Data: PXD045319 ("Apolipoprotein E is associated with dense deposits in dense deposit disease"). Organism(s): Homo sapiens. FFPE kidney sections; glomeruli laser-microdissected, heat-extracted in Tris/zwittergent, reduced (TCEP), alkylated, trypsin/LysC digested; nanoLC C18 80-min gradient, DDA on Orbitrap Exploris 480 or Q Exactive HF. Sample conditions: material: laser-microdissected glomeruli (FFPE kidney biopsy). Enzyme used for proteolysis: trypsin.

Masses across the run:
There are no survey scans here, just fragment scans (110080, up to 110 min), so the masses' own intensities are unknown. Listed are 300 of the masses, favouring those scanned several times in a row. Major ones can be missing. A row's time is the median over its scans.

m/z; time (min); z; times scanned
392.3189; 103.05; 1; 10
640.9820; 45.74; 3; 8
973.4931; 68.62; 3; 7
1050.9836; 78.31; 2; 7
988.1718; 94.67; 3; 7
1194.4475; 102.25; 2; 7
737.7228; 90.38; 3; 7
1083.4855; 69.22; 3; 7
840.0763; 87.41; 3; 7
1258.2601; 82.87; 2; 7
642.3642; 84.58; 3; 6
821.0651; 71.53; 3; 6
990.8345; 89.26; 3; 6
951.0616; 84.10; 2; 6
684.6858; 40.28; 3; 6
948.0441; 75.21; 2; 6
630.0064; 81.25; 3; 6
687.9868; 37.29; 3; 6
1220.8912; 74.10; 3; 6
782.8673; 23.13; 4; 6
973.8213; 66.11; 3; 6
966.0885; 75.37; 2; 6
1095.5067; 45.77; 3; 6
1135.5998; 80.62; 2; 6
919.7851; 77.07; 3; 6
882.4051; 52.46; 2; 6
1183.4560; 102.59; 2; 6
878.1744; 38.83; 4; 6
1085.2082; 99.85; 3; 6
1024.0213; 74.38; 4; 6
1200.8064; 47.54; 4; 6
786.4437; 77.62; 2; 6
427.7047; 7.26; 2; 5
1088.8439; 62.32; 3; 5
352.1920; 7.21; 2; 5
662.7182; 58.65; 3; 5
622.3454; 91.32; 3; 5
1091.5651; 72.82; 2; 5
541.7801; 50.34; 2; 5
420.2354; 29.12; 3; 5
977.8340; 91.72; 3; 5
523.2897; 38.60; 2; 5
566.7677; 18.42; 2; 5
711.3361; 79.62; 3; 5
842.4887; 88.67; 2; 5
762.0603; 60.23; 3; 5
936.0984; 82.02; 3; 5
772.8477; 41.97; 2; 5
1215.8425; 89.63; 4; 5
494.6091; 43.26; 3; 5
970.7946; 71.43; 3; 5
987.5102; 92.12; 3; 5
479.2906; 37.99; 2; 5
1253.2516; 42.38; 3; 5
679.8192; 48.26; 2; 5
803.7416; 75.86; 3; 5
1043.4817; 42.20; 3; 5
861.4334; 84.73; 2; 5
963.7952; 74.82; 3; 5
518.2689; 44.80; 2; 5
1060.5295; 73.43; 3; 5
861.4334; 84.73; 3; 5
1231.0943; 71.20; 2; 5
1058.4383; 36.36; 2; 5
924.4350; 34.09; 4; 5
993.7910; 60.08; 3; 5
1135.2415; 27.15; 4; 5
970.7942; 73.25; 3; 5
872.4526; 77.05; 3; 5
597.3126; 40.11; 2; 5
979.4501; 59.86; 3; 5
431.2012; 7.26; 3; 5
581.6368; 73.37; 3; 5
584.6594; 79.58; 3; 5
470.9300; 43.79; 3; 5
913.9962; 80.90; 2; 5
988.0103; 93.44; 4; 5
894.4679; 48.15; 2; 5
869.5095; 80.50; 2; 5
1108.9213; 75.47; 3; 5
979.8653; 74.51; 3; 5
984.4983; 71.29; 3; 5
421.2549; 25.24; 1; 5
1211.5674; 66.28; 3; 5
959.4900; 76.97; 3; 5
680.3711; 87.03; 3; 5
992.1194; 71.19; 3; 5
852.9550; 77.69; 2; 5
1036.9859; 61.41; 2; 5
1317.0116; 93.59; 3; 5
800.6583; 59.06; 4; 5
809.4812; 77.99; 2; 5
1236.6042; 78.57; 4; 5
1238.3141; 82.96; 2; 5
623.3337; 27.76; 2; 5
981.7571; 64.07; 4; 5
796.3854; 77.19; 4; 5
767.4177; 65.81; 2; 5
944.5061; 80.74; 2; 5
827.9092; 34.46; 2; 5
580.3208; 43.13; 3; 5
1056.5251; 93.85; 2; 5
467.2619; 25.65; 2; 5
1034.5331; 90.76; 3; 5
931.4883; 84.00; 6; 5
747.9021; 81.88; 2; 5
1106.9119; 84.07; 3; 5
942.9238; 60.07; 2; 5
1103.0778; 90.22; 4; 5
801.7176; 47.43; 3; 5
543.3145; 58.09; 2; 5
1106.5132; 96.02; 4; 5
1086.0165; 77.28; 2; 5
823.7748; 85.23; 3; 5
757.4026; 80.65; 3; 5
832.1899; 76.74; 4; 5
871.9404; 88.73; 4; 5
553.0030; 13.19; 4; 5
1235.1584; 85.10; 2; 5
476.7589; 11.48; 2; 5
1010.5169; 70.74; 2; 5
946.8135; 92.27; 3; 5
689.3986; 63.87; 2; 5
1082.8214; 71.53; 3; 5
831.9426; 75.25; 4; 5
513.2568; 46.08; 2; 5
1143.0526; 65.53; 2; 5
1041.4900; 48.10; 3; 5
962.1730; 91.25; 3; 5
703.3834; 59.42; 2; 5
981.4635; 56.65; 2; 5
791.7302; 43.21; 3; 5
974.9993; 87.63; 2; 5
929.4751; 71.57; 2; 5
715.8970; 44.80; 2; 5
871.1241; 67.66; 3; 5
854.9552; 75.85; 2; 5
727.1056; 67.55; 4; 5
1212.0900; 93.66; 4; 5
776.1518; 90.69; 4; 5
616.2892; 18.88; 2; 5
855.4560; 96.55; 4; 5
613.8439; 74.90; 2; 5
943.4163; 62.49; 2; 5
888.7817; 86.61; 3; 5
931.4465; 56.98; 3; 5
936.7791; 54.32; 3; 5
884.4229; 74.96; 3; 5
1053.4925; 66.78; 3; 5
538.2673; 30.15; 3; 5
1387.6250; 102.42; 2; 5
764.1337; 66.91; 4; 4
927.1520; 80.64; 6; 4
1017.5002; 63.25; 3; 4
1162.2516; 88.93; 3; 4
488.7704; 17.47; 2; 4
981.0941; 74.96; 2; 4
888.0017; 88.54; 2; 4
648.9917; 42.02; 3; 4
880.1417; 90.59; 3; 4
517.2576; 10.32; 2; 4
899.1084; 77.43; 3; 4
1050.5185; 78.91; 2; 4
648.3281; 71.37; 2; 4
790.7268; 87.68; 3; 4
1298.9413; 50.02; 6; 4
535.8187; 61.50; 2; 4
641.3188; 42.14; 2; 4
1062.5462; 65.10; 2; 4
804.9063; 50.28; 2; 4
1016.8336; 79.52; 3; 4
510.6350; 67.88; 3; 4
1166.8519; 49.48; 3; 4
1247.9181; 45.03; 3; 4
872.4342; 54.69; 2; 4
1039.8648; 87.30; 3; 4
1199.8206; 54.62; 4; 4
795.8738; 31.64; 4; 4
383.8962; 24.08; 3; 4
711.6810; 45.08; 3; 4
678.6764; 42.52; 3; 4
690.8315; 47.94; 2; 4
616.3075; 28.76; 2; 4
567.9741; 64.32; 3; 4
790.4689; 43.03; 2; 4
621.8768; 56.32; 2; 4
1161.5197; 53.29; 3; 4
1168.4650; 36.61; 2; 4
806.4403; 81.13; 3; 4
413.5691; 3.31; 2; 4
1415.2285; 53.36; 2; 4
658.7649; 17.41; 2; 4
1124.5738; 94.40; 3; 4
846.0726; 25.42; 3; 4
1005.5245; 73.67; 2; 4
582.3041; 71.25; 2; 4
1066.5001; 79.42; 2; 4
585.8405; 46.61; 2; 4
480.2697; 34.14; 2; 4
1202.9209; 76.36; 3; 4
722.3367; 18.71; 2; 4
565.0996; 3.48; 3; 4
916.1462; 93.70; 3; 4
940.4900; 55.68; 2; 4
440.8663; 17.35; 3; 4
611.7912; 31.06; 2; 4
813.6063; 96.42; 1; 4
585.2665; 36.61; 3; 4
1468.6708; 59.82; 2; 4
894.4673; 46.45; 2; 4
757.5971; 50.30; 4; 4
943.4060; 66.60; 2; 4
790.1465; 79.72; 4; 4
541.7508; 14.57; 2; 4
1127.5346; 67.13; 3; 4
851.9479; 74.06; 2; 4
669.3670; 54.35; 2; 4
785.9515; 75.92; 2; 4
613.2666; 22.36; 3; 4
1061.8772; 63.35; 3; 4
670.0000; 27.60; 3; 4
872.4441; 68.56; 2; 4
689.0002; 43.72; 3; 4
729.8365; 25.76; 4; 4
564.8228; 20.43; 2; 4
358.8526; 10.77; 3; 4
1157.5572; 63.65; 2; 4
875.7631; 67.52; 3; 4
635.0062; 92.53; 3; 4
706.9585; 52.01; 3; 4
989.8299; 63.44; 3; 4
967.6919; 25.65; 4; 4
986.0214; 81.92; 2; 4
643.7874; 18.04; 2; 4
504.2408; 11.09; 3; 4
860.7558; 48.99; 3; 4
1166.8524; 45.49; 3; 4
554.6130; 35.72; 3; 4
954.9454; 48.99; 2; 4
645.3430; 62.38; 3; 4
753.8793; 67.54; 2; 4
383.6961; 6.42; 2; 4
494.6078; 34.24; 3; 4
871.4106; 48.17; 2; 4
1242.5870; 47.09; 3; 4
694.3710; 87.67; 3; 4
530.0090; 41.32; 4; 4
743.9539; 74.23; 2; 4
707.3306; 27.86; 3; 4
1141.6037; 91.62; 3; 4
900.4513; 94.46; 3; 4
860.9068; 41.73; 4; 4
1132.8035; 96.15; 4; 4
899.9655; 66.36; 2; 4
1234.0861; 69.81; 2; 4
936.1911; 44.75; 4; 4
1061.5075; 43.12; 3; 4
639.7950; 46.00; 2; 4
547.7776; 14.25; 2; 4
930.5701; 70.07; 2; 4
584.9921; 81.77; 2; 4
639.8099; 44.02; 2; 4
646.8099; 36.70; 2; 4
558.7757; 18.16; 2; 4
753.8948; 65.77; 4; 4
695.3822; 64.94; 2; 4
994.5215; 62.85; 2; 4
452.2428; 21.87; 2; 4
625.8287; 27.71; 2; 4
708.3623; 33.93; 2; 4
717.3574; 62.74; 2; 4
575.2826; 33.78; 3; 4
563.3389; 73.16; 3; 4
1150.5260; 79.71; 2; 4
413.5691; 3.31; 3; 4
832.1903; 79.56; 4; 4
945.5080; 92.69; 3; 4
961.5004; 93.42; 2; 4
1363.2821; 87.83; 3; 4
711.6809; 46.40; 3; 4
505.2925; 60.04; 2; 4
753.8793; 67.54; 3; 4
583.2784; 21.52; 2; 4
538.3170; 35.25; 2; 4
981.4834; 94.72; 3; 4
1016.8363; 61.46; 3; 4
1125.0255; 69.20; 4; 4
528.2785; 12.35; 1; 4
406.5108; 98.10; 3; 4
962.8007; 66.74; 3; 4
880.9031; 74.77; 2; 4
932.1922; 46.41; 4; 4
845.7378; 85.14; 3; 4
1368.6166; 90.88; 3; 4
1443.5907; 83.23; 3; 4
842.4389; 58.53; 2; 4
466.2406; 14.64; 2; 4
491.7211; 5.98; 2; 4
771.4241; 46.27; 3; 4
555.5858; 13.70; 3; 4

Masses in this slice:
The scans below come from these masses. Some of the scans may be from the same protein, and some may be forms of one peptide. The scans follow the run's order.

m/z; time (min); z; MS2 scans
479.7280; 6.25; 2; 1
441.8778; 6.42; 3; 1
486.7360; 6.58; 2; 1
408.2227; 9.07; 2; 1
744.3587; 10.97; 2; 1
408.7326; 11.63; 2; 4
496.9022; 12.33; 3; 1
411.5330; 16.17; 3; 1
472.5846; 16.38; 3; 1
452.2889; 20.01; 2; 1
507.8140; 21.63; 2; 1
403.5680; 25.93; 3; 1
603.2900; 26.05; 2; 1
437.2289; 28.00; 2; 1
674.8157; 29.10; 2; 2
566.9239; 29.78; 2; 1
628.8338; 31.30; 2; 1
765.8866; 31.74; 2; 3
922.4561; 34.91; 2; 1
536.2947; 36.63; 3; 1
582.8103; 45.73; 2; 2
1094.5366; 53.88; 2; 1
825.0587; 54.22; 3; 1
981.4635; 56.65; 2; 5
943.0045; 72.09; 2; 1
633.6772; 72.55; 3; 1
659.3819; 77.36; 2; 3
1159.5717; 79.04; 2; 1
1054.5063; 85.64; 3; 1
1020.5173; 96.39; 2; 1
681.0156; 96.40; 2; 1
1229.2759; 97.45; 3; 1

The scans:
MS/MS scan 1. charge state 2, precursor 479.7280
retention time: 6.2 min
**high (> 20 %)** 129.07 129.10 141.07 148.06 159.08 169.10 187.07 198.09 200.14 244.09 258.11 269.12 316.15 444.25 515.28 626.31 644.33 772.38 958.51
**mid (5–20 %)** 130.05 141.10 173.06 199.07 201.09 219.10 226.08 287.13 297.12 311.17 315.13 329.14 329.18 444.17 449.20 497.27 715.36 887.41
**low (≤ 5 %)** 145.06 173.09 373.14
Peaks accounted for:
- 129.07: internal GA
- 130.05: y1-H2O
- 141.10: internal PA-CO
- 145.06: internal DG-CO
- 148.06: y1
- 159.08: a2
- 169.10: internal PA
- 173.06: internal DG
- 187.07: b2
- 200.14: internal AK
- 201.09: y2-H2O
- 219.10: y2
- 226.08: b3-H2O
- 244.09: b3
- 258.11: internal GAE
- 287.13: a4
- 297.12: b4-H2O
- 311.17: internal EAK-H2O
- 315.13: b4
- 316.15: y3
- 329.18: internal EAK
- 373.14: internal DGAE
- 444.17: b5
- 444.25: y4
- 497.27: y5-H2O
- 515.28: y5
- 626.31: y6-H2O
- 644.33: y6
- 715.36: y7
- 772.38: y8
- 887.41: y9
Putative peptide: ADGAEAKPAE - 99%
Protein: Myosin-9 (MYH9, P35579)

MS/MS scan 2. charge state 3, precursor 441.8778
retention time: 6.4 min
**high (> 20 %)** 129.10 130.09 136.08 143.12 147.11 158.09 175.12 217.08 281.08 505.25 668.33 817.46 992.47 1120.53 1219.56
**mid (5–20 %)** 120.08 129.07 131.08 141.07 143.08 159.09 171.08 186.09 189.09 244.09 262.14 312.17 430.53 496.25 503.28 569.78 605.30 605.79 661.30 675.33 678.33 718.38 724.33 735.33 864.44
Peaks accounted for:
- 129.10: y1-H2O
- 130.09: y1-NH3
- 136.08: immonium Y
- 147.11: y1
- 158.09: a2
- 186.09: b2
- 262.14: y2
- 496.25: y8-H2O 2+
- 505.25: y8 2+
- 569.78: y9 2+
- 605.30: y10 2+
- 718.38: y6
- 992.47: y8-NH3
- 1120.53: y9-H2O
Putative peptide: NAEQYK(+14.02)DQADK - 70% or NAEQYKD(+14.02)QADK - 15%
Positional isomers that this scan does not fully resolve.
Protein: Myosin-9 (MYH9, P35579)

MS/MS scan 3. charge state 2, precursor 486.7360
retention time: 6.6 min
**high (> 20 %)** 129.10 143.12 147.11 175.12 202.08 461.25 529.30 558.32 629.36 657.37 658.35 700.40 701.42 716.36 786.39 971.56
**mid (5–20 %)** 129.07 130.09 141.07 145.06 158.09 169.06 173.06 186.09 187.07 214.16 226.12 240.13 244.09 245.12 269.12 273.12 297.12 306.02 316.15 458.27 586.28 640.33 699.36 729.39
Against scan 1, this peptide measures about 14.02 Da heavier. Shared peaks include that scan's b2, b3 and y3. Moved by the same mass: that scan's y4 to 458.27, y5 to 529.30, y6 to 658.35, y7 to 729.39, y8 to 786.39.
Peaks accounted for:
- 169.06: b2-H2O
- 187.07: b2
- 244.09: b3
- 297.12: b4-H2O
- 316.15: y3
- 458.27: y4
- 529.30: y5
- 640.33: y6-H2O
- 658.35: y6
- 729.39: y7
- 786.39: y8
Putative peptide: ADGAEAK(+14.02)PAE - 90%
Protein: Myosin-9 (MYH9, P35579)

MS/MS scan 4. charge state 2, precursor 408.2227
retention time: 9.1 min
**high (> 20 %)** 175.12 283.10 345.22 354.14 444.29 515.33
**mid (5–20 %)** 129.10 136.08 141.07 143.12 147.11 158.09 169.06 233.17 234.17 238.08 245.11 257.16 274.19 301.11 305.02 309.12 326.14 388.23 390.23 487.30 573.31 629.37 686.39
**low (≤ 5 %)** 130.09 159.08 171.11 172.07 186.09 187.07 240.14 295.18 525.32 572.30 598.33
Peaks accounted for:
- 143.12: internal AV-CO
- 158.09: y1-NH3
- 159.08: a2
- 169.06: b2-H2O
- 171.11: internal AV
- 172.07: internal GN
- 175.12: y1
- 186.09: internal NA
- 187.07: b2
- 257.16: y2-NH3
- 274.19: y2
- 283.10: b3-H2O
- 301.11: b3
- 345.22: y3
- 354.14: b4-H2O
- 444.29: y4
- 515.33: y5
- 629.37: y6
- 686.39: y7
Putative peptide: EGNAVAVR - 99%
Protein: Scaffold protein ILK (ILK, Q13418)

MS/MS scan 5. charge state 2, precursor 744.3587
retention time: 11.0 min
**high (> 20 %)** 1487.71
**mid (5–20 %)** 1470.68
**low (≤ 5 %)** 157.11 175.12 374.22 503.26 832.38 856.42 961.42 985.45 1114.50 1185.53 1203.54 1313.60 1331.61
Peaks accounted for:
- 157.11: y1-H2O
- 175.12: y1
- 374.22: y3
- 503.26: y4
- 832.38: y7
- 856.42: b7
- 961.42: y8
- 985.45: b8
- 1114.50: b9
- 1185.53: b10
- 1203.54: y10
- 1313.60: b11
- 1331.61: y11
- 1487.71: parent
Putative peptide: RQLEEAEEEAQR - 90%
Protein: Myosin-9 (MYH9, P35579)

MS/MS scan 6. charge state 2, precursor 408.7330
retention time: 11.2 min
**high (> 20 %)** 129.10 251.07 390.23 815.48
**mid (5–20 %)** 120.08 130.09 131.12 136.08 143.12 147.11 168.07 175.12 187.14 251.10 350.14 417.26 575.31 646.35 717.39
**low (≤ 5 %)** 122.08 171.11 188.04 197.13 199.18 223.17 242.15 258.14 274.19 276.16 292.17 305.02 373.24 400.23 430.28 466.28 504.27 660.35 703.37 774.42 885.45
Peaks accounted for:
- 143.12: a2
- 171.11: b2
- 175.12: y1
- 258.14: b3
- 430.28: y4
- 646.35: y6
- 717.39: y7
Putative peptide: VASEALAR - 80%
Protein: Inositol polyphosphate 1-phosphatase (INPP1, P49441), if the peptide is right

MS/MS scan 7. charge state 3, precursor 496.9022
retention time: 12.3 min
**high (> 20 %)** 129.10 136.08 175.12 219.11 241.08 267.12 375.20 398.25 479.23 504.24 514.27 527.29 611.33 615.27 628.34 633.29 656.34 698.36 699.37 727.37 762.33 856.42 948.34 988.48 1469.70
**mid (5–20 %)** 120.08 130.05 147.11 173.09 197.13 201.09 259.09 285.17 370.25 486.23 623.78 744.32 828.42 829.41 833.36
Against scan 5, this peptide measures about 0.98 Da heavier. The peaks in common include scan 5's b7 and y1. Shifted by that mass: that scan's y3 to 375.20, y4 to 504.24, y7 to 833.36.
Peaks accounted for:
- 173.09: internal EA-CO
- 175.12: y1
- 201.09: internal EA
- 241.08: internal EE-H2O
- 259.09: internal EE
- 285.17: b2
- 370.25: a3
- 375.20: y3
- 398.25: b3
- 486.23: y4-H2O
- 504.24: y4
- 527.29: b4
- 615.27: y5-H2O
- 628.34: a5
- 633.29: y5
- 656.34: b5
- 727.37: b6
- 744.32: y6-H2O
- 762.33: y6
- 828.42: a7
- 833.36: y7
- 856.42: b7
Putative peptide: RQLEEAEEEAQ(+0.98)R - 98%
Protein: Myosin-9 (MYH9, P35579)

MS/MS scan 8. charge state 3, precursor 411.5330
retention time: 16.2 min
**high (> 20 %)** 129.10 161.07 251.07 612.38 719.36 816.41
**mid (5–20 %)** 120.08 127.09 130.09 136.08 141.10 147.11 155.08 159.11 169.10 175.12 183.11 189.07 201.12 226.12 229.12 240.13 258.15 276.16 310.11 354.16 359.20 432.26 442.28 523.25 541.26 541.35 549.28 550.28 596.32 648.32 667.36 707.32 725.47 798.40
Peaks accounted for:
- 129.10: y1-H2O
- 130.09: y1-NH3
- 147.11: y1
- 161.07: a2
- 189.07: b2
- 258.15: y2-H2O
- 276.16: y2
- 648.32: y5
- 719.36: y6
- 798.40: y7-H2O
- 816.41: y7
Putative peptide: GMLDPAEKDEK - 99%
Protein: Peroxiredoxin-6 (PRDX6, P30041)

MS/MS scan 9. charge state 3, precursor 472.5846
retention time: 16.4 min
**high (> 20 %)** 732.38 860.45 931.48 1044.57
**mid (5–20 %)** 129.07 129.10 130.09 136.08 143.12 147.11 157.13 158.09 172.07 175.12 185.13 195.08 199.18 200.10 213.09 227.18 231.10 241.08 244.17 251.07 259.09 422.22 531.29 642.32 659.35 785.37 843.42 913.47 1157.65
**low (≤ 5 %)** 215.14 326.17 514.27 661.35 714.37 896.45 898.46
Peaks accounted for:
- 129.10: y1-H2O
- 130.09: y1-NH3
- 147.11: y1
- 157.13: internal LA-CO
- 185.13: internal LA
- 199.18: internal IL-CO
- 200.10: internal AQ
- 227.18: internal IL
- 231.10: a2
- 241.08: b2-H2O
- 259.09: b2
- 422.22: y7-NH3 2+
- 514.27: y9-NH3 2+
- 661.35: y5
- 732.38: y6
- 843.42: y7-NH3
- 860.45: y7
- 913.47: y8-H2O
- 931.48: y8
- 1044.57: y9
- 1157.65: y10
Putative peptide: EEILAQAK(+14.02)ENEK - 60% or EEILAQAKE(+14.02)NEK - 15% or EEILAQAKENE(+14.02)K - 15%
Positional isomers that this scan does not fully resolve.
Protein: Myosin-9 (MYH9, P35579)

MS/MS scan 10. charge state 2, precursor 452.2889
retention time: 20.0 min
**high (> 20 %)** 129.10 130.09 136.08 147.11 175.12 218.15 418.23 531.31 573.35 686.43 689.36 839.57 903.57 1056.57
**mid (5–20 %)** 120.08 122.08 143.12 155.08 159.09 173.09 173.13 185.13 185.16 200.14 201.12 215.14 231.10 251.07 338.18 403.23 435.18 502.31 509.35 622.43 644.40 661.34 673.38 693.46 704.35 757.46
Peaks accounted for:
- 129.10: y1-H2O
- 130.09: y1-NH3
- 147.11: y1
- 200.14: y2-H2O
- 201.12: y2-NH3
- 218.15: y2
- 509.35: b5-CH4SO
- 573.35: b5
- 686.43: b6
- 693.46: b7-CH4SO
- 757.46: b7
- 903.57: parent
Putative peptide: LKAM(+15.99)LLAK - 90%
Protein: Advillin (AVIL, O75366)

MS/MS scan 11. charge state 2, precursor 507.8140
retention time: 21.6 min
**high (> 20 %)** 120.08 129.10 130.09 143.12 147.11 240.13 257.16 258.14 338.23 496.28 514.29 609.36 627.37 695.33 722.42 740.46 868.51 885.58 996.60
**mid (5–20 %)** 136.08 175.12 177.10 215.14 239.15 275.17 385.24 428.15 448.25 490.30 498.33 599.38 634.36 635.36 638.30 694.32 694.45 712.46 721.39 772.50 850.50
Peaks accounted for:
- 129.10: y1-H2O
- 130.09: y1-NH3
- 147.11: y1
- 215.14: a2
- 257.16: y2-H2O
- 258.14: y2-NH3
- 275.17: y2
- 385.24: b3
- 496.28: b4-H2O
- 514.29: b4
- 599.38: a5
- 609.36: b5-H2O
- 627.37: b5
- 712.46: a6
- 740.46: b6
- 772.50: y6
- 850.50: b7-H2O
- 868.51: b7
- 885.58: y7
Putative peptide: ELK(+14.02)ELIQK - 85%
Protein: Protein S100-A6 (S100A6, P06703) (or a close relative)

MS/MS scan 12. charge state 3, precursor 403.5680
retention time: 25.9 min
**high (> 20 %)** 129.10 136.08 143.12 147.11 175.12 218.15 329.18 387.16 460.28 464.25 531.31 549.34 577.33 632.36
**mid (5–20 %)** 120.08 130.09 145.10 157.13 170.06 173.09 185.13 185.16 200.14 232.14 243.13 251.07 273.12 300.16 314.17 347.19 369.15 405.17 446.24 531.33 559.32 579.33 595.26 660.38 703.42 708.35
Peaks accounted for:
- 129.10: y1-H2O
- 130.09: y1-NH3
- 136.08: immonium Y
- 145.10: internal TA-CO
- 147.11: y1
- 157.13: internal AL-CO
- 173.09: internal TA
- 185.13: internal AL
- 200.14: y2-H2O
- 218.15: y2
- 243.13: internal LE
- 314.17: internal ALE
- 329.18: y3-H2O
- 347.19: y3
- 446.24: b4-H2O
- 460.28: y4
- 464.25: b4
- 531.31: y5
- 549.34: a5
- 559.32: b5-H2O
- 577.33: b5
- 632.36: y6
- 660.38: b6-H2O
Putative peptide: YK(+14.02)ASITALEAK - 85%
Protein: Myosin-9 (MYH9, P35579)

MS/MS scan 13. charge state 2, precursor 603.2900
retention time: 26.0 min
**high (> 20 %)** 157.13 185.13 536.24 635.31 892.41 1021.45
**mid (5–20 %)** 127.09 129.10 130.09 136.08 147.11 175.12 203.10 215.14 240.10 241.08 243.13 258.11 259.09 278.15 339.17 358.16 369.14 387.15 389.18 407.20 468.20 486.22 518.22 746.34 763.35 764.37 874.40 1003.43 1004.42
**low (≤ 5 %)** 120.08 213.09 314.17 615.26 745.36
Peaks accounted for:
- 129.10: y1-H2O
- 130.09: y1-NH3
- 147.11: y1
- 157.13: a2
- 185.13: b2
- 215.14: internal LE-CO
- 241.08: internal EQ(+0.98)-H2O
- 243.13: internal LE
- 258.11: internal Q(+0.98)Q
- 259.09: internal EQ(+0.98)
- 278.15: y2
- 314.17: b3
- 358.16: internal VEE
- 389.18: y3-H2O
- 407.20: y3
- 486.22: internal EQ(+0.98)QV
- 518.22: y4-H2O
- 536.24: y4
- 635.31: y5
- 745.36: y6-H2O
- 746.34: y6-NH3
- 874.40: y7-H2O
- 892.41: y7
- 1003.43: y8-H2O
- 1004.42: y8-NH3
- 1021.45: y8
Putative peptide: ALEQ(+0.98)QVEEMK - 99%
Protein: Myosin-9 (MYH9, P35579)

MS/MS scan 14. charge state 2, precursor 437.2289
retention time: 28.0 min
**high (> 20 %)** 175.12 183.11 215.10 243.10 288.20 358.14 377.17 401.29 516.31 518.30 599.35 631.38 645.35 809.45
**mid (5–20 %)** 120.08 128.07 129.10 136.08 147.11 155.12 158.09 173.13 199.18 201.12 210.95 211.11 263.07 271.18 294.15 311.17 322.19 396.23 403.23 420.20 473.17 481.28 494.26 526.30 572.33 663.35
Peaks accounted for:
- 158.09: y1-NH3
- 175.12: y1
- 271.18: y2-NH3
- 288.20: y2
- 358.14: b3
- 401.29: y3
- 473.17: b4
- 516.31: y4
Putative peptide: MEPDIIR - 80%
Protein: Aftiphilin (AFTPH, Q6ULP2), if the peptide is right

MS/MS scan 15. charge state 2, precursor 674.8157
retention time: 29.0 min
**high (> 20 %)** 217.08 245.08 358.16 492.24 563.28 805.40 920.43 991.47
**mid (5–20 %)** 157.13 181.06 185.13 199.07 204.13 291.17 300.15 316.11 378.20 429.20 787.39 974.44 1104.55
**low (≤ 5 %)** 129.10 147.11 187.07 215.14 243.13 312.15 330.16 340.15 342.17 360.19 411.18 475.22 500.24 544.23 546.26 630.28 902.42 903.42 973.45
Peaks accounted for:
- 129.10: y1-H2O
- 147.11: y1
- 157.13: internal LA-CO
- 185.13: internal LA
- 187.07: internal AD
- 204.13: y2
- 215.14: internal EL-CO
- 217.08: a2
- 243.13: internal EL
- 245.08: b2
- 291.17: y3
- 300.15: internal LAD
- 316.11: internal ADE
- 330.16: a3
- 340.15: b3-H2O
- 358.16: b3
- 360.19: y4-H2O
- 378.20: y4
- 411.18: b4-H2O
- 429.20: b4
- 475.22: y5-NH3
- 492.24: y5
- 544.23: b5
- 546.26: y6-NH3
- 563.28: y6
- 787.39: y8-H2O
- 805.40: y8
- 902.42: y9-H2O
- 920.43: y9
- 973.45: y10-H2O
- 974.44: y10-NH3
- 991.47: y10
- 1104.55: y11
Putative peptide: DELADEIANSSGK - 99%
Protein: Myosin-9 (MYH9, P35579)

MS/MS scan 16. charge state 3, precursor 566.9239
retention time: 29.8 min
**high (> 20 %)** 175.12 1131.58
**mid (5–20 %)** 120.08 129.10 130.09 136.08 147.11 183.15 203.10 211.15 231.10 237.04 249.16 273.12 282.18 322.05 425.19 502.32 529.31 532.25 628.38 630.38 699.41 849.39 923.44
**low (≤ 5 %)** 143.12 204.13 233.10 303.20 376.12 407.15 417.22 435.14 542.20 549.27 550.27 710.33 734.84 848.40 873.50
Peaks accounted for: -
Putative peptide: unassigned

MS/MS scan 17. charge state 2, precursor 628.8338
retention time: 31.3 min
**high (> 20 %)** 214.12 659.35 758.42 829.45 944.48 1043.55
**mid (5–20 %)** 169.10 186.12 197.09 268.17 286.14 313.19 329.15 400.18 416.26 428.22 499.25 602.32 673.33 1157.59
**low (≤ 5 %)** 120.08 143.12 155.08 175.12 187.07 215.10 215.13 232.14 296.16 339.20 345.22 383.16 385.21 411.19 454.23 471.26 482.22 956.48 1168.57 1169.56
Peaks accounted for:
- 175.12: y1
- 186.12: a2
- 187.07: internal DA
- 197.09: b2-NH3
- 214.12: b2
- 215.10: internal VD
- 232.14: y2
- 286.14: internal VDA
- 296.16: b3-NH3
- 313.19: b3
- 329.15: internal NVD
- 345.22: y3
- 385.21: internal VDAV
- 400.18: internal NVDA
- 411.19: b4-NH3
- 416.26: y4
- 428.22: b4
- 471.26: a5
- 482.22: b5-NH3
- 499.25: b5
- 602.32: y6
- 659.35: y7
- 758.42: y8
- 829.45: y9
- 944.48: y10
- 1043.55: y11
- 1157.59: y12
Putative peptide: VNVDAVGGEALGR - 99%
Protein: Hemoglobin subunit delta (HBD, P02042) (or a close relative)

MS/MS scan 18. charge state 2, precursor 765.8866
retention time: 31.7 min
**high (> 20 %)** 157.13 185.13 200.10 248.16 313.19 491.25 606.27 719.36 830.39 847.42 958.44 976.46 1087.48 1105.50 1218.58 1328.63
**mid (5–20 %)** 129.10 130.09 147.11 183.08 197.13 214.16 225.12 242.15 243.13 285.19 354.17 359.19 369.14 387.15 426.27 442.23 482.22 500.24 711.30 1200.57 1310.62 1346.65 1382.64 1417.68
Peaks accounted for:
- 129.10: y1-H2O
- 130.09: y1-NH3
- 147.11: y1
- 157.13: a2
- 185.13: b2
- 200.10: internal AQ
- 214.16: internal QL-CO
- 225.12: internal LE-H2O
- 242.15: internal QL
- 243.13: internal LE
- 248.16: y2
- 285.19: a3
- 313.19: b3
- 359.19: y3-H2O
- 369.14: internal EEQ-H2O
- 387.15: internal EEQ
- 426.27: b4
- 442.23: internal AQLE
- 491.25: y4
- 500.24: internal QLEE
- 606.27: y5
- 719.36: y6
- 830.39: y7-NH3
- 847.42: y7
- 958.44: y8-H2O
- 976.46: y8
- 1087.48: y9-H2O
- 1105.50: y9
- 1200.57: y10-H2O
- 1218.58: y10
- 1328.63: y11-H2O
- 1346.65: y11
- 1417.68: y12
Putative peptide: IAQLEEQLDNETK - 99%
Protein: Myosin-9 (MYH9, P35579)

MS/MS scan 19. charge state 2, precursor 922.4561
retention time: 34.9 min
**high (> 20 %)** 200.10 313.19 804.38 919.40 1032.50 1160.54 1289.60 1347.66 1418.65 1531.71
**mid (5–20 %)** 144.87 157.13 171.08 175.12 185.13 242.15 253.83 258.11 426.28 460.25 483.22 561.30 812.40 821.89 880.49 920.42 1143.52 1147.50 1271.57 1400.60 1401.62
Compared with scan 18, this peptide measures about 313.14 Da heavier. Shared peaks include that scan's b2, b3 and b4. Shifted by that mass: scan 18's y1 to 460.25 (y3 here), y2 to 561.30 (y4 here), y4 to 804.38 (y6 here), y5 to 919.40 (y7 here), y6 to 1032.50 (y8 here).
Peaks accounted for:
- 157.13: a2
- 175.12: y1
- 185.13: b2
- 200.10: internal AQ
- 242.15: internal QL
- 258.11: internal EQ
- 313.19: b3
- 426.28: b4
- 460.25: y3
- 561.30: y4
- 804.38: y6
- 812.40: b7
- 821.89: y13-NH3 2+
- 919.40: y7
- 1032.50: y8
- 1143.52: y9-NH3
- 1160.54: y9
- 1271.57: y10-H2O
- 1289.60: y10
- 1401.62: y11-NH3
- 1418.65: y11
- 1531.71: y12
Putative peptide: IAQLEEQLDNETK(+27.99)ER - 90%
Protein: Myosin-9 (MYH9, P35579)

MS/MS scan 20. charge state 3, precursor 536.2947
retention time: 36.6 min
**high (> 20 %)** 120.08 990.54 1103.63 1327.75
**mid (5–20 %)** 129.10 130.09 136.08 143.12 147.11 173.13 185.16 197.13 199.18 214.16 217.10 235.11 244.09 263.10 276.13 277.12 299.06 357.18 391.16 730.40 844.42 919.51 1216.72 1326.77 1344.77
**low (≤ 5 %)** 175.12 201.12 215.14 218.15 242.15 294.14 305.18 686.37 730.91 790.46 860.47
Peaks accounted for:
- 120.08: immonium F
- 129.10: y1-H2O
- 130.09: y1-NH3
- 147.11: y1
- 197.13: internal TI-H2O
- 201.12: y2-NH3
- 214.16: internal QL-CO
- 215.14: internal TI
- 218.15: y2
- 235.11: a2
- 242.15: internal QL
- 244.09: internal DQ
- 263.10: b2
- 305.18: y3
- 357.18: internal DQL
- 391.16: b3
- 686.37: b12-H2O 2+
- 730.40: y13 2+
- 790.46: y7
- 919.51: y8
- 990.54: y9
- 1103.63: y10
- 1216.72: y11
- 1326.77: y12-H2O
- 1327.75: y12-NH3
- 1344.77: y12
Putative peptide: FDQLLAEEK(+14.02)TISAK - 70% or FDQLLAEE(+14.02)KTISAK - 15%
Positional isomers that this scan does not fully resolve.
Protein: Myosin-9 (MYH9, P35579)

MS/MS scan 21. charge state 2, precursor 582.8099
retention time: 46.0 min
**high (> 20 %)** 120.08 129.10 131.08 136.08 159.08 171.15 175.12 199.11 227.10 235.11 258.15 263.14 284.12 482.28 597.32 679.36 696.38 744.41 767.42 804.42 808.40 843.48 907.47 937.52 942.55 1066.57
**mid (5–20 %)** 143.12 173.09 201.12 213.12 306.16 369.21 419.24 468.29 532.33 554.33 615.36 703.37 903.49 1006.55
Peaks accounted for:
- 131.08: a2
- 159.08: b2
- 175.12: y1
- 258.15: b3
- 306.16: y2
- 419.24: y3
- 532.33: y4
- 615.36: y5-CH4SO
- 679.36: y5
- 744.41: y6-CH4SO
- 808.40: y6
- 843.48: y7-CH4SO
- 907.47: y7
- 942.55: y8-CH4SO
- 1006.55: y8
Putative peptide: SAVVEM(+15.99)LIMR - 99%
Protein: Scaffold protein ILK (ILK, Q13418)

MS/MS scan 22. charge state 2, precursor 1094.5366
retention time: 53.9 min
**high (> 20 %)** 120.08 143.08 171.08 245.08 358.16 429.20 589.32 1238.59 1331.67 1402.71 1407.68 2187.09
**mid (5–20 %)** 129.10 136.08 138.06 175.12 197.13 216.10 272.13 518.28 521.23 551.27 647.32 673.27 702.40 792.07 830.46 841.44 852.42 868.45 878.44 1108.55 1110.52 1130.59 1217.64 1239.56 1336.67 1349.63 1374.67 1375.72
Compared with scan 15, the neutral mass is about 839.44 Da heavier. The peaks in common include that scan's b2, b3 and b4. Shifted by that mass: that scan's y3 to 1130.59 (y11 here), y4 to 1217.64 (y12 here), y5 to 1331.67 (y13 here), y6 to 1402.71 (y14 here).
Peaks accounted for:
- 129.10: y1-H2O
- 245.08: b2
- 358.16: b3
- 429.20: b4
- 518.28: y4
- 589.32: y5
- 673.27: b6
- 702.40: y6
- 830.46: y8
- 1130.59: y11
- 1217.64: y12
- 1331.67: y13
- 1402.71: y14
Putative peptide: DELADEIANSSGK(+27.99)GALALEEK - 90%
Protein: Myosin-9 (MYH9, P35579)

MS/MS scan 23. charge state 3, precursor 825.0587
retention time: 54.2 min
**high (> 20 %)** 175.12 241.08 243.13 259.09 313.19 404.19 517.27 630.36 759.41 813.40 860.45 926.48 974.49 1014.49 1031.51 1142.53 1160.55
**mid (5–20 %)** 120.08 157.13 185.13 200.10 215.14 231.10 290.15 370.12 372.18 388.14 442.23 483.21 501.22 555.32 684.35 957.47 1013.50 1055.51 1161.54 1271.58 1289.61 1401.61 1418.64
Peaks accounted for:
- 157.13: a2
- 175.12: y1
- 185.13: b2
- 200.10: internal AQ
- 215.14: internal LE-CO
- 231.10: internal TE
- 241.08: internal EE-H2O
- 243.13: internal LE
- 259.09: internal EE
- 290.15: y2
- 313.19: b3
- 370.12: internal EEE-H2O
- 372.18: internal LEE
- 388.14: internal EEE
- 404.19: y3
- 442.23: internal AQLE
- 501.22: internal LEEE
- 517.27: y4
- 555.32: b5
- 630.36: y5
- 684.35: b6
- 759.41: y6
- 813.40: b7
- 860.45: y7
- 926.48: b8
- 957.47: y8-NH3
- 974.49: y8
- 1013.50: y9-H2O
- 1014.49: y9-NH3
- 1031.51: y9
- 1055.51: b9
- 1142.53: y10-H2O
- 1160.55: y10
- 1271.58: y11-H2O
- 1289.61: y11
- 1401.61: y12-NH3
- 1418.64: y12
Putative peptide: IAQLEEELEEEQ(+0.98)GNTELINDR - 99%
Protein: Myosin-9 (MYH9, P35579)

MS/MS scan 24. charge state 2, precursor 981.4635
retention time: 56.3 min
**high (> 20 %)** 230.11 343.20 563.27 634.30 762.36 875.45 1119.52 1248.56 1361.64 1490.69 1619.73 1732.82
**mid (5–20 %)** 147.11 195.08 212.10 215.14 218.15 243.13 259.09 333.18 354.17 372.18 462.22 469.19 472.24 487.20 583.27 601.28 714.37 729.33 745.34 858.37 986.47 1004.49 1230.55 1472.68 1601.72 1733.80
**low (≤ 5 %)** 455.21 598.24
Peaks accounted for:
- 147.11: y1
- 212.10: b2-H2O
- 215.14: internal LE-CO
- 218.15: y2
- 230.11: b2
- 243.13: internal LE
- 259.09: internal EE
- 333.18: y3
- 343.20: b3
- 354.17: internal LEE-H2O
- 372.18: internal LEE
- 455.21: b4-NH3
- 462.22: y4
- 472.24: b4
- 487.20: internal ELED
- 563.27: y5
- 583.27: b5-H2O
- 601.28: b5
- 634.30: y6
- 714.37: b6
- 745.34: y7-NH3
- 762.36: y7
- 875.45: y8
- 1004.49: y9
- 1119.52: y10
- 1230.55: y11-H2O
- 1248.56: y11
- 1361.64: y12
- 1472.68: y13-H2O
- 1490.69: y13
- 1601.72: y14-H2O
- 1619.73: y14
- 1732.82: y15
Putative peptide: TQLEELEDELQATEDAK - 99%
Protein: Myosin-9 (MYH9, P35579) (or a close relative)

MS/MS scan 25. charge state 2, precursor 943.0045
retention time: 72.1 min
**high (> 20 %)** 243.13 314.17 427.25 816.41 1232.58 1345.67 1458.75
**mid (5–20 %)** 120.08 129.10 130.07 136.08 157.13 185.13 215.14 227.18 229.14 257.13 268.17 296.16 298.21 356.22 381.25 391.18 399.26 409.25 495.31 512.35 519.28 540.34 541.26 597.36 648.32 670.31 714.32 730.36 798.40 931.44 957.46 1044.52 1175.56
Peaks accounted for:
- 129.10: y1-H2O
- 157.13: internal LA-CO
- 185.13: internal LA
- 215.14: a2
- 227.18: internal IL
- 243.13: b2
- 296.16: b3-H2O
- 298.21: internal LAI
- 314.17: b3
- 391.18: y3
- 399.26: a4
- 409.25: b4-H2O
- 427.25: b4
- 512.35: a5
- 519.28: y4
- 540.34: b5
- 541.26: internal PAEKD
- 648.32: y5
- 670.31: internal PAEKDE
- 798.40: y7-H2O
- 816.41: y7
- 931.44: y8
- 1044.52: y9
- 1175.56: y10
- 1232.58: y11
- 1345.67: y12
- 1458.75: y13
Putative peptide: ELAILLGMLDPAEKDEK - 99%
Protein: Peroxiredoxin-6 (PRDX6, P30041)

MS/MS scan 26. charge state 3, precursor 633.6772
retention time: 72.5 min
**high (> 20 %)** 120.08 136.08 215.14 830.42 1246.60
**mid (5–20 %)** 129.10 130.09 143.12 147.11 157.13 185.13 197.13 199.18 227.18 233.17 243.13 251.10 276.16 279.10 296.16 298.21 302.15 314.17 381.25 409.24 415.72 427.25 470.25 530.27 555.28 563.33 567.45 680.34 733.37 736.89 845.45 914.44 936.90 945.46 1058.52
Against scan 25, this peptide measures about 14.02 Da heavier. Shared peaks include scan 25's b2, b3 and b4. Shifted by that mass: that scan's y7 to 830.42, y8 to 945.46, y11 to 1246.60.
Peaks accounted for:
- 129.10: y1-H2O
- 130.09: y1-NH3
- 147.11: y1
- 157.13: internal LA-CO
- 185.13: internal LA
- 199.18: internal IL-CO
- 215.14: a2
- 227.18: internal IL
- 243.13: b2
- 276.16: y2
- 296.16: b3-H2O
- 298.21: internal LAI
- 302.15: internal LGM
- 314.17: b3
- 409.24: b4-H2O
- 415.72: y7 2+
- 427.25: b4
- 680.34: y12 2+
- 733.37: y6
- 736.89: y13 2+
- 830.42: y7
- 945.46: y8
- 1246.60: y11
Putative peptide: ELAILLGMLDPAEK(+14.02)DEK - 60% or ELAILLGMLDPAE(+14.02)KDEK - 15% or ELAILLGMLDPAEKD(+14.02)EK - 10%
Positional isomers that this scan does not fully resolve.
Protein: Peroxiredoxin-6 (PRDX6, P30041)

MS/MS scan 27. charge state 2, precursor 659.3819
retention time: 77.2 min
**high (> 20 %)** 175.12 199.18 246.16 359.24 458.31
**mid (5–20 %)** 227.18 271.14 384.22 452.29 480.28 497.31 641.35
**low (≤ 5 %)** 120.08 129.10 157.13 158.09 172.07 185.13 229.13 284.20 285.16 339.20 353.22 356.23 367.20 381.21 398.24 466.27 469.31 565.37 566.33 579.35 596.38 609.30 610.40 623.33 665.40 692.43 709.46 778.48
Peaks accounted for:
- 157.13: internal LA-CO
- 158.09: y1-NH3
- 172.07: internal GN
- 175.12: y1
- 185.13: internal LA
- 199.18: a2
- 227.18: b2
- 229.13: y2-NH3
- 246.16: y2
- 271.14: internal GNV
- 284.20: b3
- 285.16: internal LGN
- 359.24: y3
- 381.21: b4-NH3
- 384.22: internal LGNV
- 398.24: b4
- 458.31: y4
- 469.31: a5
- 480.28: b5-NH3
- 497.31: b5
- 609.30: y5
- 610.40: b6
- 692.43: b7-NH3
- 709.46: b7
Putative peptide: LLGNVLVC(+47.98)VLAR - 90%
Protein: Hemoglobin subunit delta (HBD, P02042) (or a close relative)

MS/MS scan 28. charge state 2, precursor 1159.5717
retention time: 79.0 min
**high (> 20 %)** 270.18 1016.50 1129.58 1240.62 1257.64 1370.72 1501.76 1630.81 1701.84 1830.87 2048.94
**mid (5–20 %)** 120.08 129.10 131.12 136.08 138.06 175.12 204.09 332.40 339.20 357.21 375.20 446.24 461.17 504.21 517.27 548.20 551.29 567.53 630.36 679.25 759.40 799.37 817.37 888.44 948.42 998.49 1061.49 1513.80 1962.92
Peaks accounted for:
- 175.12: y1
- 270.18: b2
- 339.20: b3-H2O
- 357.21: b3
- 375.20: y3
- 446.24: y4
- 461.17: internal MEAE
- 504.21: internal K(+27.99)SME
- 517.27: y5
- 630.36: y6
- 759.40: y7
- 799.37: b7-H2O
- 817.37: b7
- 888.44: y8
- 948.42: b8
- 998.49: y9-H2O
- 1016.50: y9
- 1061.49: b9
- 1129.58: y10
- 1240.62: y11-NH3
- 1257.64: y11
- 1370.72: y12
- 1501.76: y13
- 1630.81: y14
- 1701.84: y15
- 1830.87: y16
- 2048.94: y18
Putative peptide: LK(+27.99)SMEAEMIQLQEELAAAER - 90%
Protein: Myosin-9 (MYH9, P35579)

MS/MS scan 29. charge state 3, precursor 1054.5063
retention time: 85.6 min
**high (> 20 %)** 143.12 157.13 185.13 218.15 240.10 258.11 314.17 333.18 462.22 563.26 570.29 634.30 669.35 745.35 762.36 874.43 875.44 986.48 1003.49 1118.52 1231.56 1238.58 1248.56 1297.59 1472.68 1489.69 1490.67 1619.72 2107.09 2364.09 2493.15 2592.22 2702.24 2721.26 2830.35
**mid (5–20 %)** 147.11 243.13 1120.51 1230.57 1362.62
Against scan 24, the neutral mass is about 1199.58 Da heavier. Shared peaks include that scan's y4, y5, y6, y7, y8, y11, y13 and y14.
Peaks accounted for:
- 147.11: y1
- 157.13: a2
- 185.13: b2
- 218.15: y2
- 240.10: internal EQ-H2O
- 243.13: internal LE
- 258.11: internal EQ
- 314.17: b3
- 333.18: y3
- 462.22: y4
- 563.26: y5
- 570.29: b5
- 634.30: y6
- 669.35: b6
- 745.35: y7-NH3
- 762.36: y7
- 875.44: y8
- 986.48: y9-H2O
- 1230.57: y11-H2O
- 1238.58: y21-NH3 2+
- 1248.56: y11
- 1472.68: b25 2+
- 1490.67: y13
- 1619.72: y14
- 2364.09: y20
- 2493.15: y21
- 2592.22: y22
- 2702.24: y23-H2O
- 2830.35: y24-H2O
Putative peptide: ALEQQVEEMK(+14.02)TQLEELEDELQATEDAK - 55% or ALEQQVEE(+14.02)MKTQLEELEDELQATEDAK - 15% or ALEQQVE(+14.02)EMKTQLEELEDELQATEDAK - 10%
Positional isomers that this scan does not fully resolve.
Protein: Myosin-9 (MYH9, P35579)

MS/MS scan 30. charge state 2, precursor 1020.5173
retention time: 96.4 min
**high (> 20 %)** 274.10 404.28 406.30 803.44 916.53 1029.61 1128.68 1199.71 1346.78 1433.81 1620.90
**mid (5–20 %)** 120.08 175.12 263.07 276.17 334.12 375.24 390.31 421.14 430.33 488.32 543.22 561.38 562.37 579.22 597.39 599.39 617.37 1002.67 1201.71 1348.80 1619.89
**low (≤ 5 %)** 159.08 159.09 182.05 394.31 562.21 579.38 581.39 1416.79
Peaks accounted for:
- 120.08: immonium F
- 159.08: b2
- 159.09: immonium W
- 175.12: y1
- 263.07: internal DM(+15.99)
- 274.10: b3
- 276.17: y2
- 375.24: y3
- 421.14: b4
- 488.32: y4
- 543.22: b5-CH4SO
- 617.37: y5
- 803.44: y6
- 916.53: y7
- 1029.61: y8
- 1128.68: y9
- 1199.71: y10
- 1346.78: y11
- 1416.79: y12-NH3
- 1433.81: y12
- 1619.89: y13
- 1620.90: y13 iso1
Putative peptide: SADM(+15.99)WSFAVLLWELVTR - 99%
Protein: Scaffold protein ILK (ILK, Q13418)

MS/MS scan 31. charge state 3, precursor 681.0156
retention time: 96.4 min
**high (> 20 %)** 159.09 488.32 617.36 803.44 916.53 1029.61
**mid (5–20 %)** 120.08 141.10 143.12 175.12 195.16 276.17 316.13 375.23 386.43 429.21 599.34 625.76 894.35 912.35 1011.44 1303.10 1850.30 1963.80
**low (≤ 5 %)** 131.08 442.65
Peaks accounted for:
- 120.08: immonium F
- 131.08: a2
- 159.09: immonium W
- 175.12: y1
- 276.17: y2
- 316.13: internal WE
- 375.23: y3
- 429.21: internal LWE
- 488.32: y4
- 599.34: y5-H2O
- 617.36: y5
- 803.44: y6
- 894.35: b8-H2O
- 912.35: b8
- 916.53: y7
- 1011.44: b9
- 1029.61: y8
Putative peptide: SADM(+15.99)WSFAVLLWELVTR picked at isotope +1 - 95%
Protein: Scaffold protein ILK (ILK, Q13418)

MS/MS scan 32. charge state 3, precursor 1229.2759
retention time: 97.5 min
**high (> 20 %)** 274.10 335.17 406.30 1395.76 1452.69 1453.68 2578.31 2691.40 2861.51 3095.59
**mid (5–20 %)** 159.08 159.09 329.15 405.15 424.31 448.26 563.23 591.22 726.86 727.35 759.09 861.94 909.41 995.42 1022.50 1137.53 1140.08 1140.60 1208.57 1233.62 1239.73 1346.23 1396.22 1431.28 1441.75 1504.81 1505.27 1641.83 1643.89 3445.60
Peaks accounted for:
- 159.08: b2
- 159.09: immonium W
- 274.10: b3
- 335.17: y3
- 405.15: b4
- 448.26: y4
- 563.23: a5
- 591.22: b5
- 726.86: y13 2+
- 909.41: y8
- 995.42: b9
- 1022.50: y9
- 1137.53: y10
- 1140.08: y20 2+
- 1208.57: y11
- 1395.76: y24 2+
- 1452.69: y13
- 1504.81: y26 2+
- 2578.31: y22
- 2691.40: y23
- 2861.51: y25
- 3095.59: y27
Putative peptide: SADMWSFAVLLWELVTREVPFADLSNMEIGMK - 99%
Protein: Scaffold protein ILK (ILK, Q13418)

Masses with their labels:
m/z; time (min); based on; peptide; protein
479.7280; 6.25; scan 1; ADGAEAKPAE; MYH9
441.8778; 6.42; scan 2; NAEQYK(+14.02)DQADK (site uncertain); MYH9
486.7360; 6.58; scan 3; ADGAEAK(+14.02)PAE; MYH9
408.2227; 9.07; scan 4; EGNAVAVR; ILK
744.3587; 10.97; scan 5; RQLEEAEEEAQR; MYH9
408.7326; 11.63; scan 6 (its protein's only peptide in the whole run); VASEALAR (uncertain); INPP1, if the peptide is right (rests on one peptide)
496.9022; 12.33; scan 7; RQLEEAEEEAQ(+0.98)R; MYH9
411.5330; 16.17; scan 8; GMLDPAEKDEK; PRDX6
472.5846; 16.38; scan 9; EEILAQAK(+14.02)ENEK (site uncertain); MYH9
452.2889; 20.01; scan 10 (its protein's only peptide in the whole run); LKAM(+15.99)LLAK; AVIL (rests on one peptide)
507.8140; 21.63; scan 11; ELK(+14.02)ELIQK; S100A6 (or a close relative)
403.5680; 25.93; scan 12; YK(+14.02)ASITALEAK; MYH9
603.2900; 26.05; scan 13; ALEQ(+0.98)QVEEMK; MYH9
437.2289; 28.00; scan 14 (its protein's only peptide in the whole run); MEPDIIR (uncertain); AFTPH, if the peptide is right (rests on one peptide)
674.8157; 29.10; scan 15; DELADEIANSSGK; MYH9
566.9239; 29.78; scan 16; no label; -
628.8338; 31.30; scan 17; VNVDAVGGEALGR; HBD (or a close relative)
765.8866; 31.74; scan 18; IAQLEEQLDNETK; MYH9
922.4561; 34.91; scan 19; IAQLEEQLDNETK(+27.99)ER; MYH9
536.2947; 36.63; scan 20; FDQLLAEEK(+14.02)TISAK (site uncertain); MYH9
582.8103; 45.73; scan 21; SAVVEM(+15.99)LIMR; ILK
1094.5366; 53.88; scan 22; DELADEIANSSGK(+27.99)GALALEEK; MYH9
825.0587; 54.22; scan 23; IAQLEEELEEEQ(+0.98)GNTELINDR; MYH9
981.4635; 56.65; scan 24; TQLEELEDELQATEDAK; MYH9 (or a close relative)
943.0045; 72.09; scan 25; ELAILLGMLDPAEKDEK; PRDX6
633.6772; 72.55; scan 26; ELAILLGMLDPAEK(+14.02)DEK (site uncertain); PRDX6
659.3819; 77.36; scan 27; LLGNVLVC(+47.98)VLAR; HBD (or a close relative)
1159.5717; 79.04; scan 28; LK(+27.99)SMEAEMIQLQEELAAAER; MYH9
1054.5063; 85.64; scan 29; ALEQQVEEMK(+14.02)TQLEELEDELQATEDAK (site uncertain); MYH9
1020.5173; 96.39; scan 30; SADM(+15.99)WSFAVLLWELVTR; ILK
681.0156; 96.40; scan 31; SADM(+15.99)WSFAVLLWELVTR picked at isotope +1; ILK
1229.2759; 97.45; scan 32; SADMWSFAVLLWELVTREVPFADLSNMEIGMK; ILK

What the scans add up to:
- Scans 1, 2, 3, 5, 7, 9, 12, 13, 15, 18, 19, 20, 22, 23, 24, 28 and 29: 15 peptides of Myosin-9 (MYH9, P35579). These scans cover residues 1446-1459, 1529-1555, 1662-1673, 1675-1694, 1704-1724, 1731-1751, 1805-1830, 1857-1867, 1877-1888 and 1951-1960 of its 1960 residues. 1 of the peptides could also come from a close relative.
- Scans 4, 21, 30, 31 and 32: 4 peptides of Scaffold protein ILK (ILK, Q13418). These scans cover residues 10-17, 47-56 and 372-403 of its 452 residues.
- Scans 8, 25 and 26: 2 peptides of Peroxiredoxin-6 (PRDX6, P30041). These scans cover residues 109-125 of its 224 residues.
- Scans 17 and 27: 2 peptides of Hemoglobin subunit delta (HBD, P02042). These scans cover residues 19-31 and 106-117 of its 147 residues.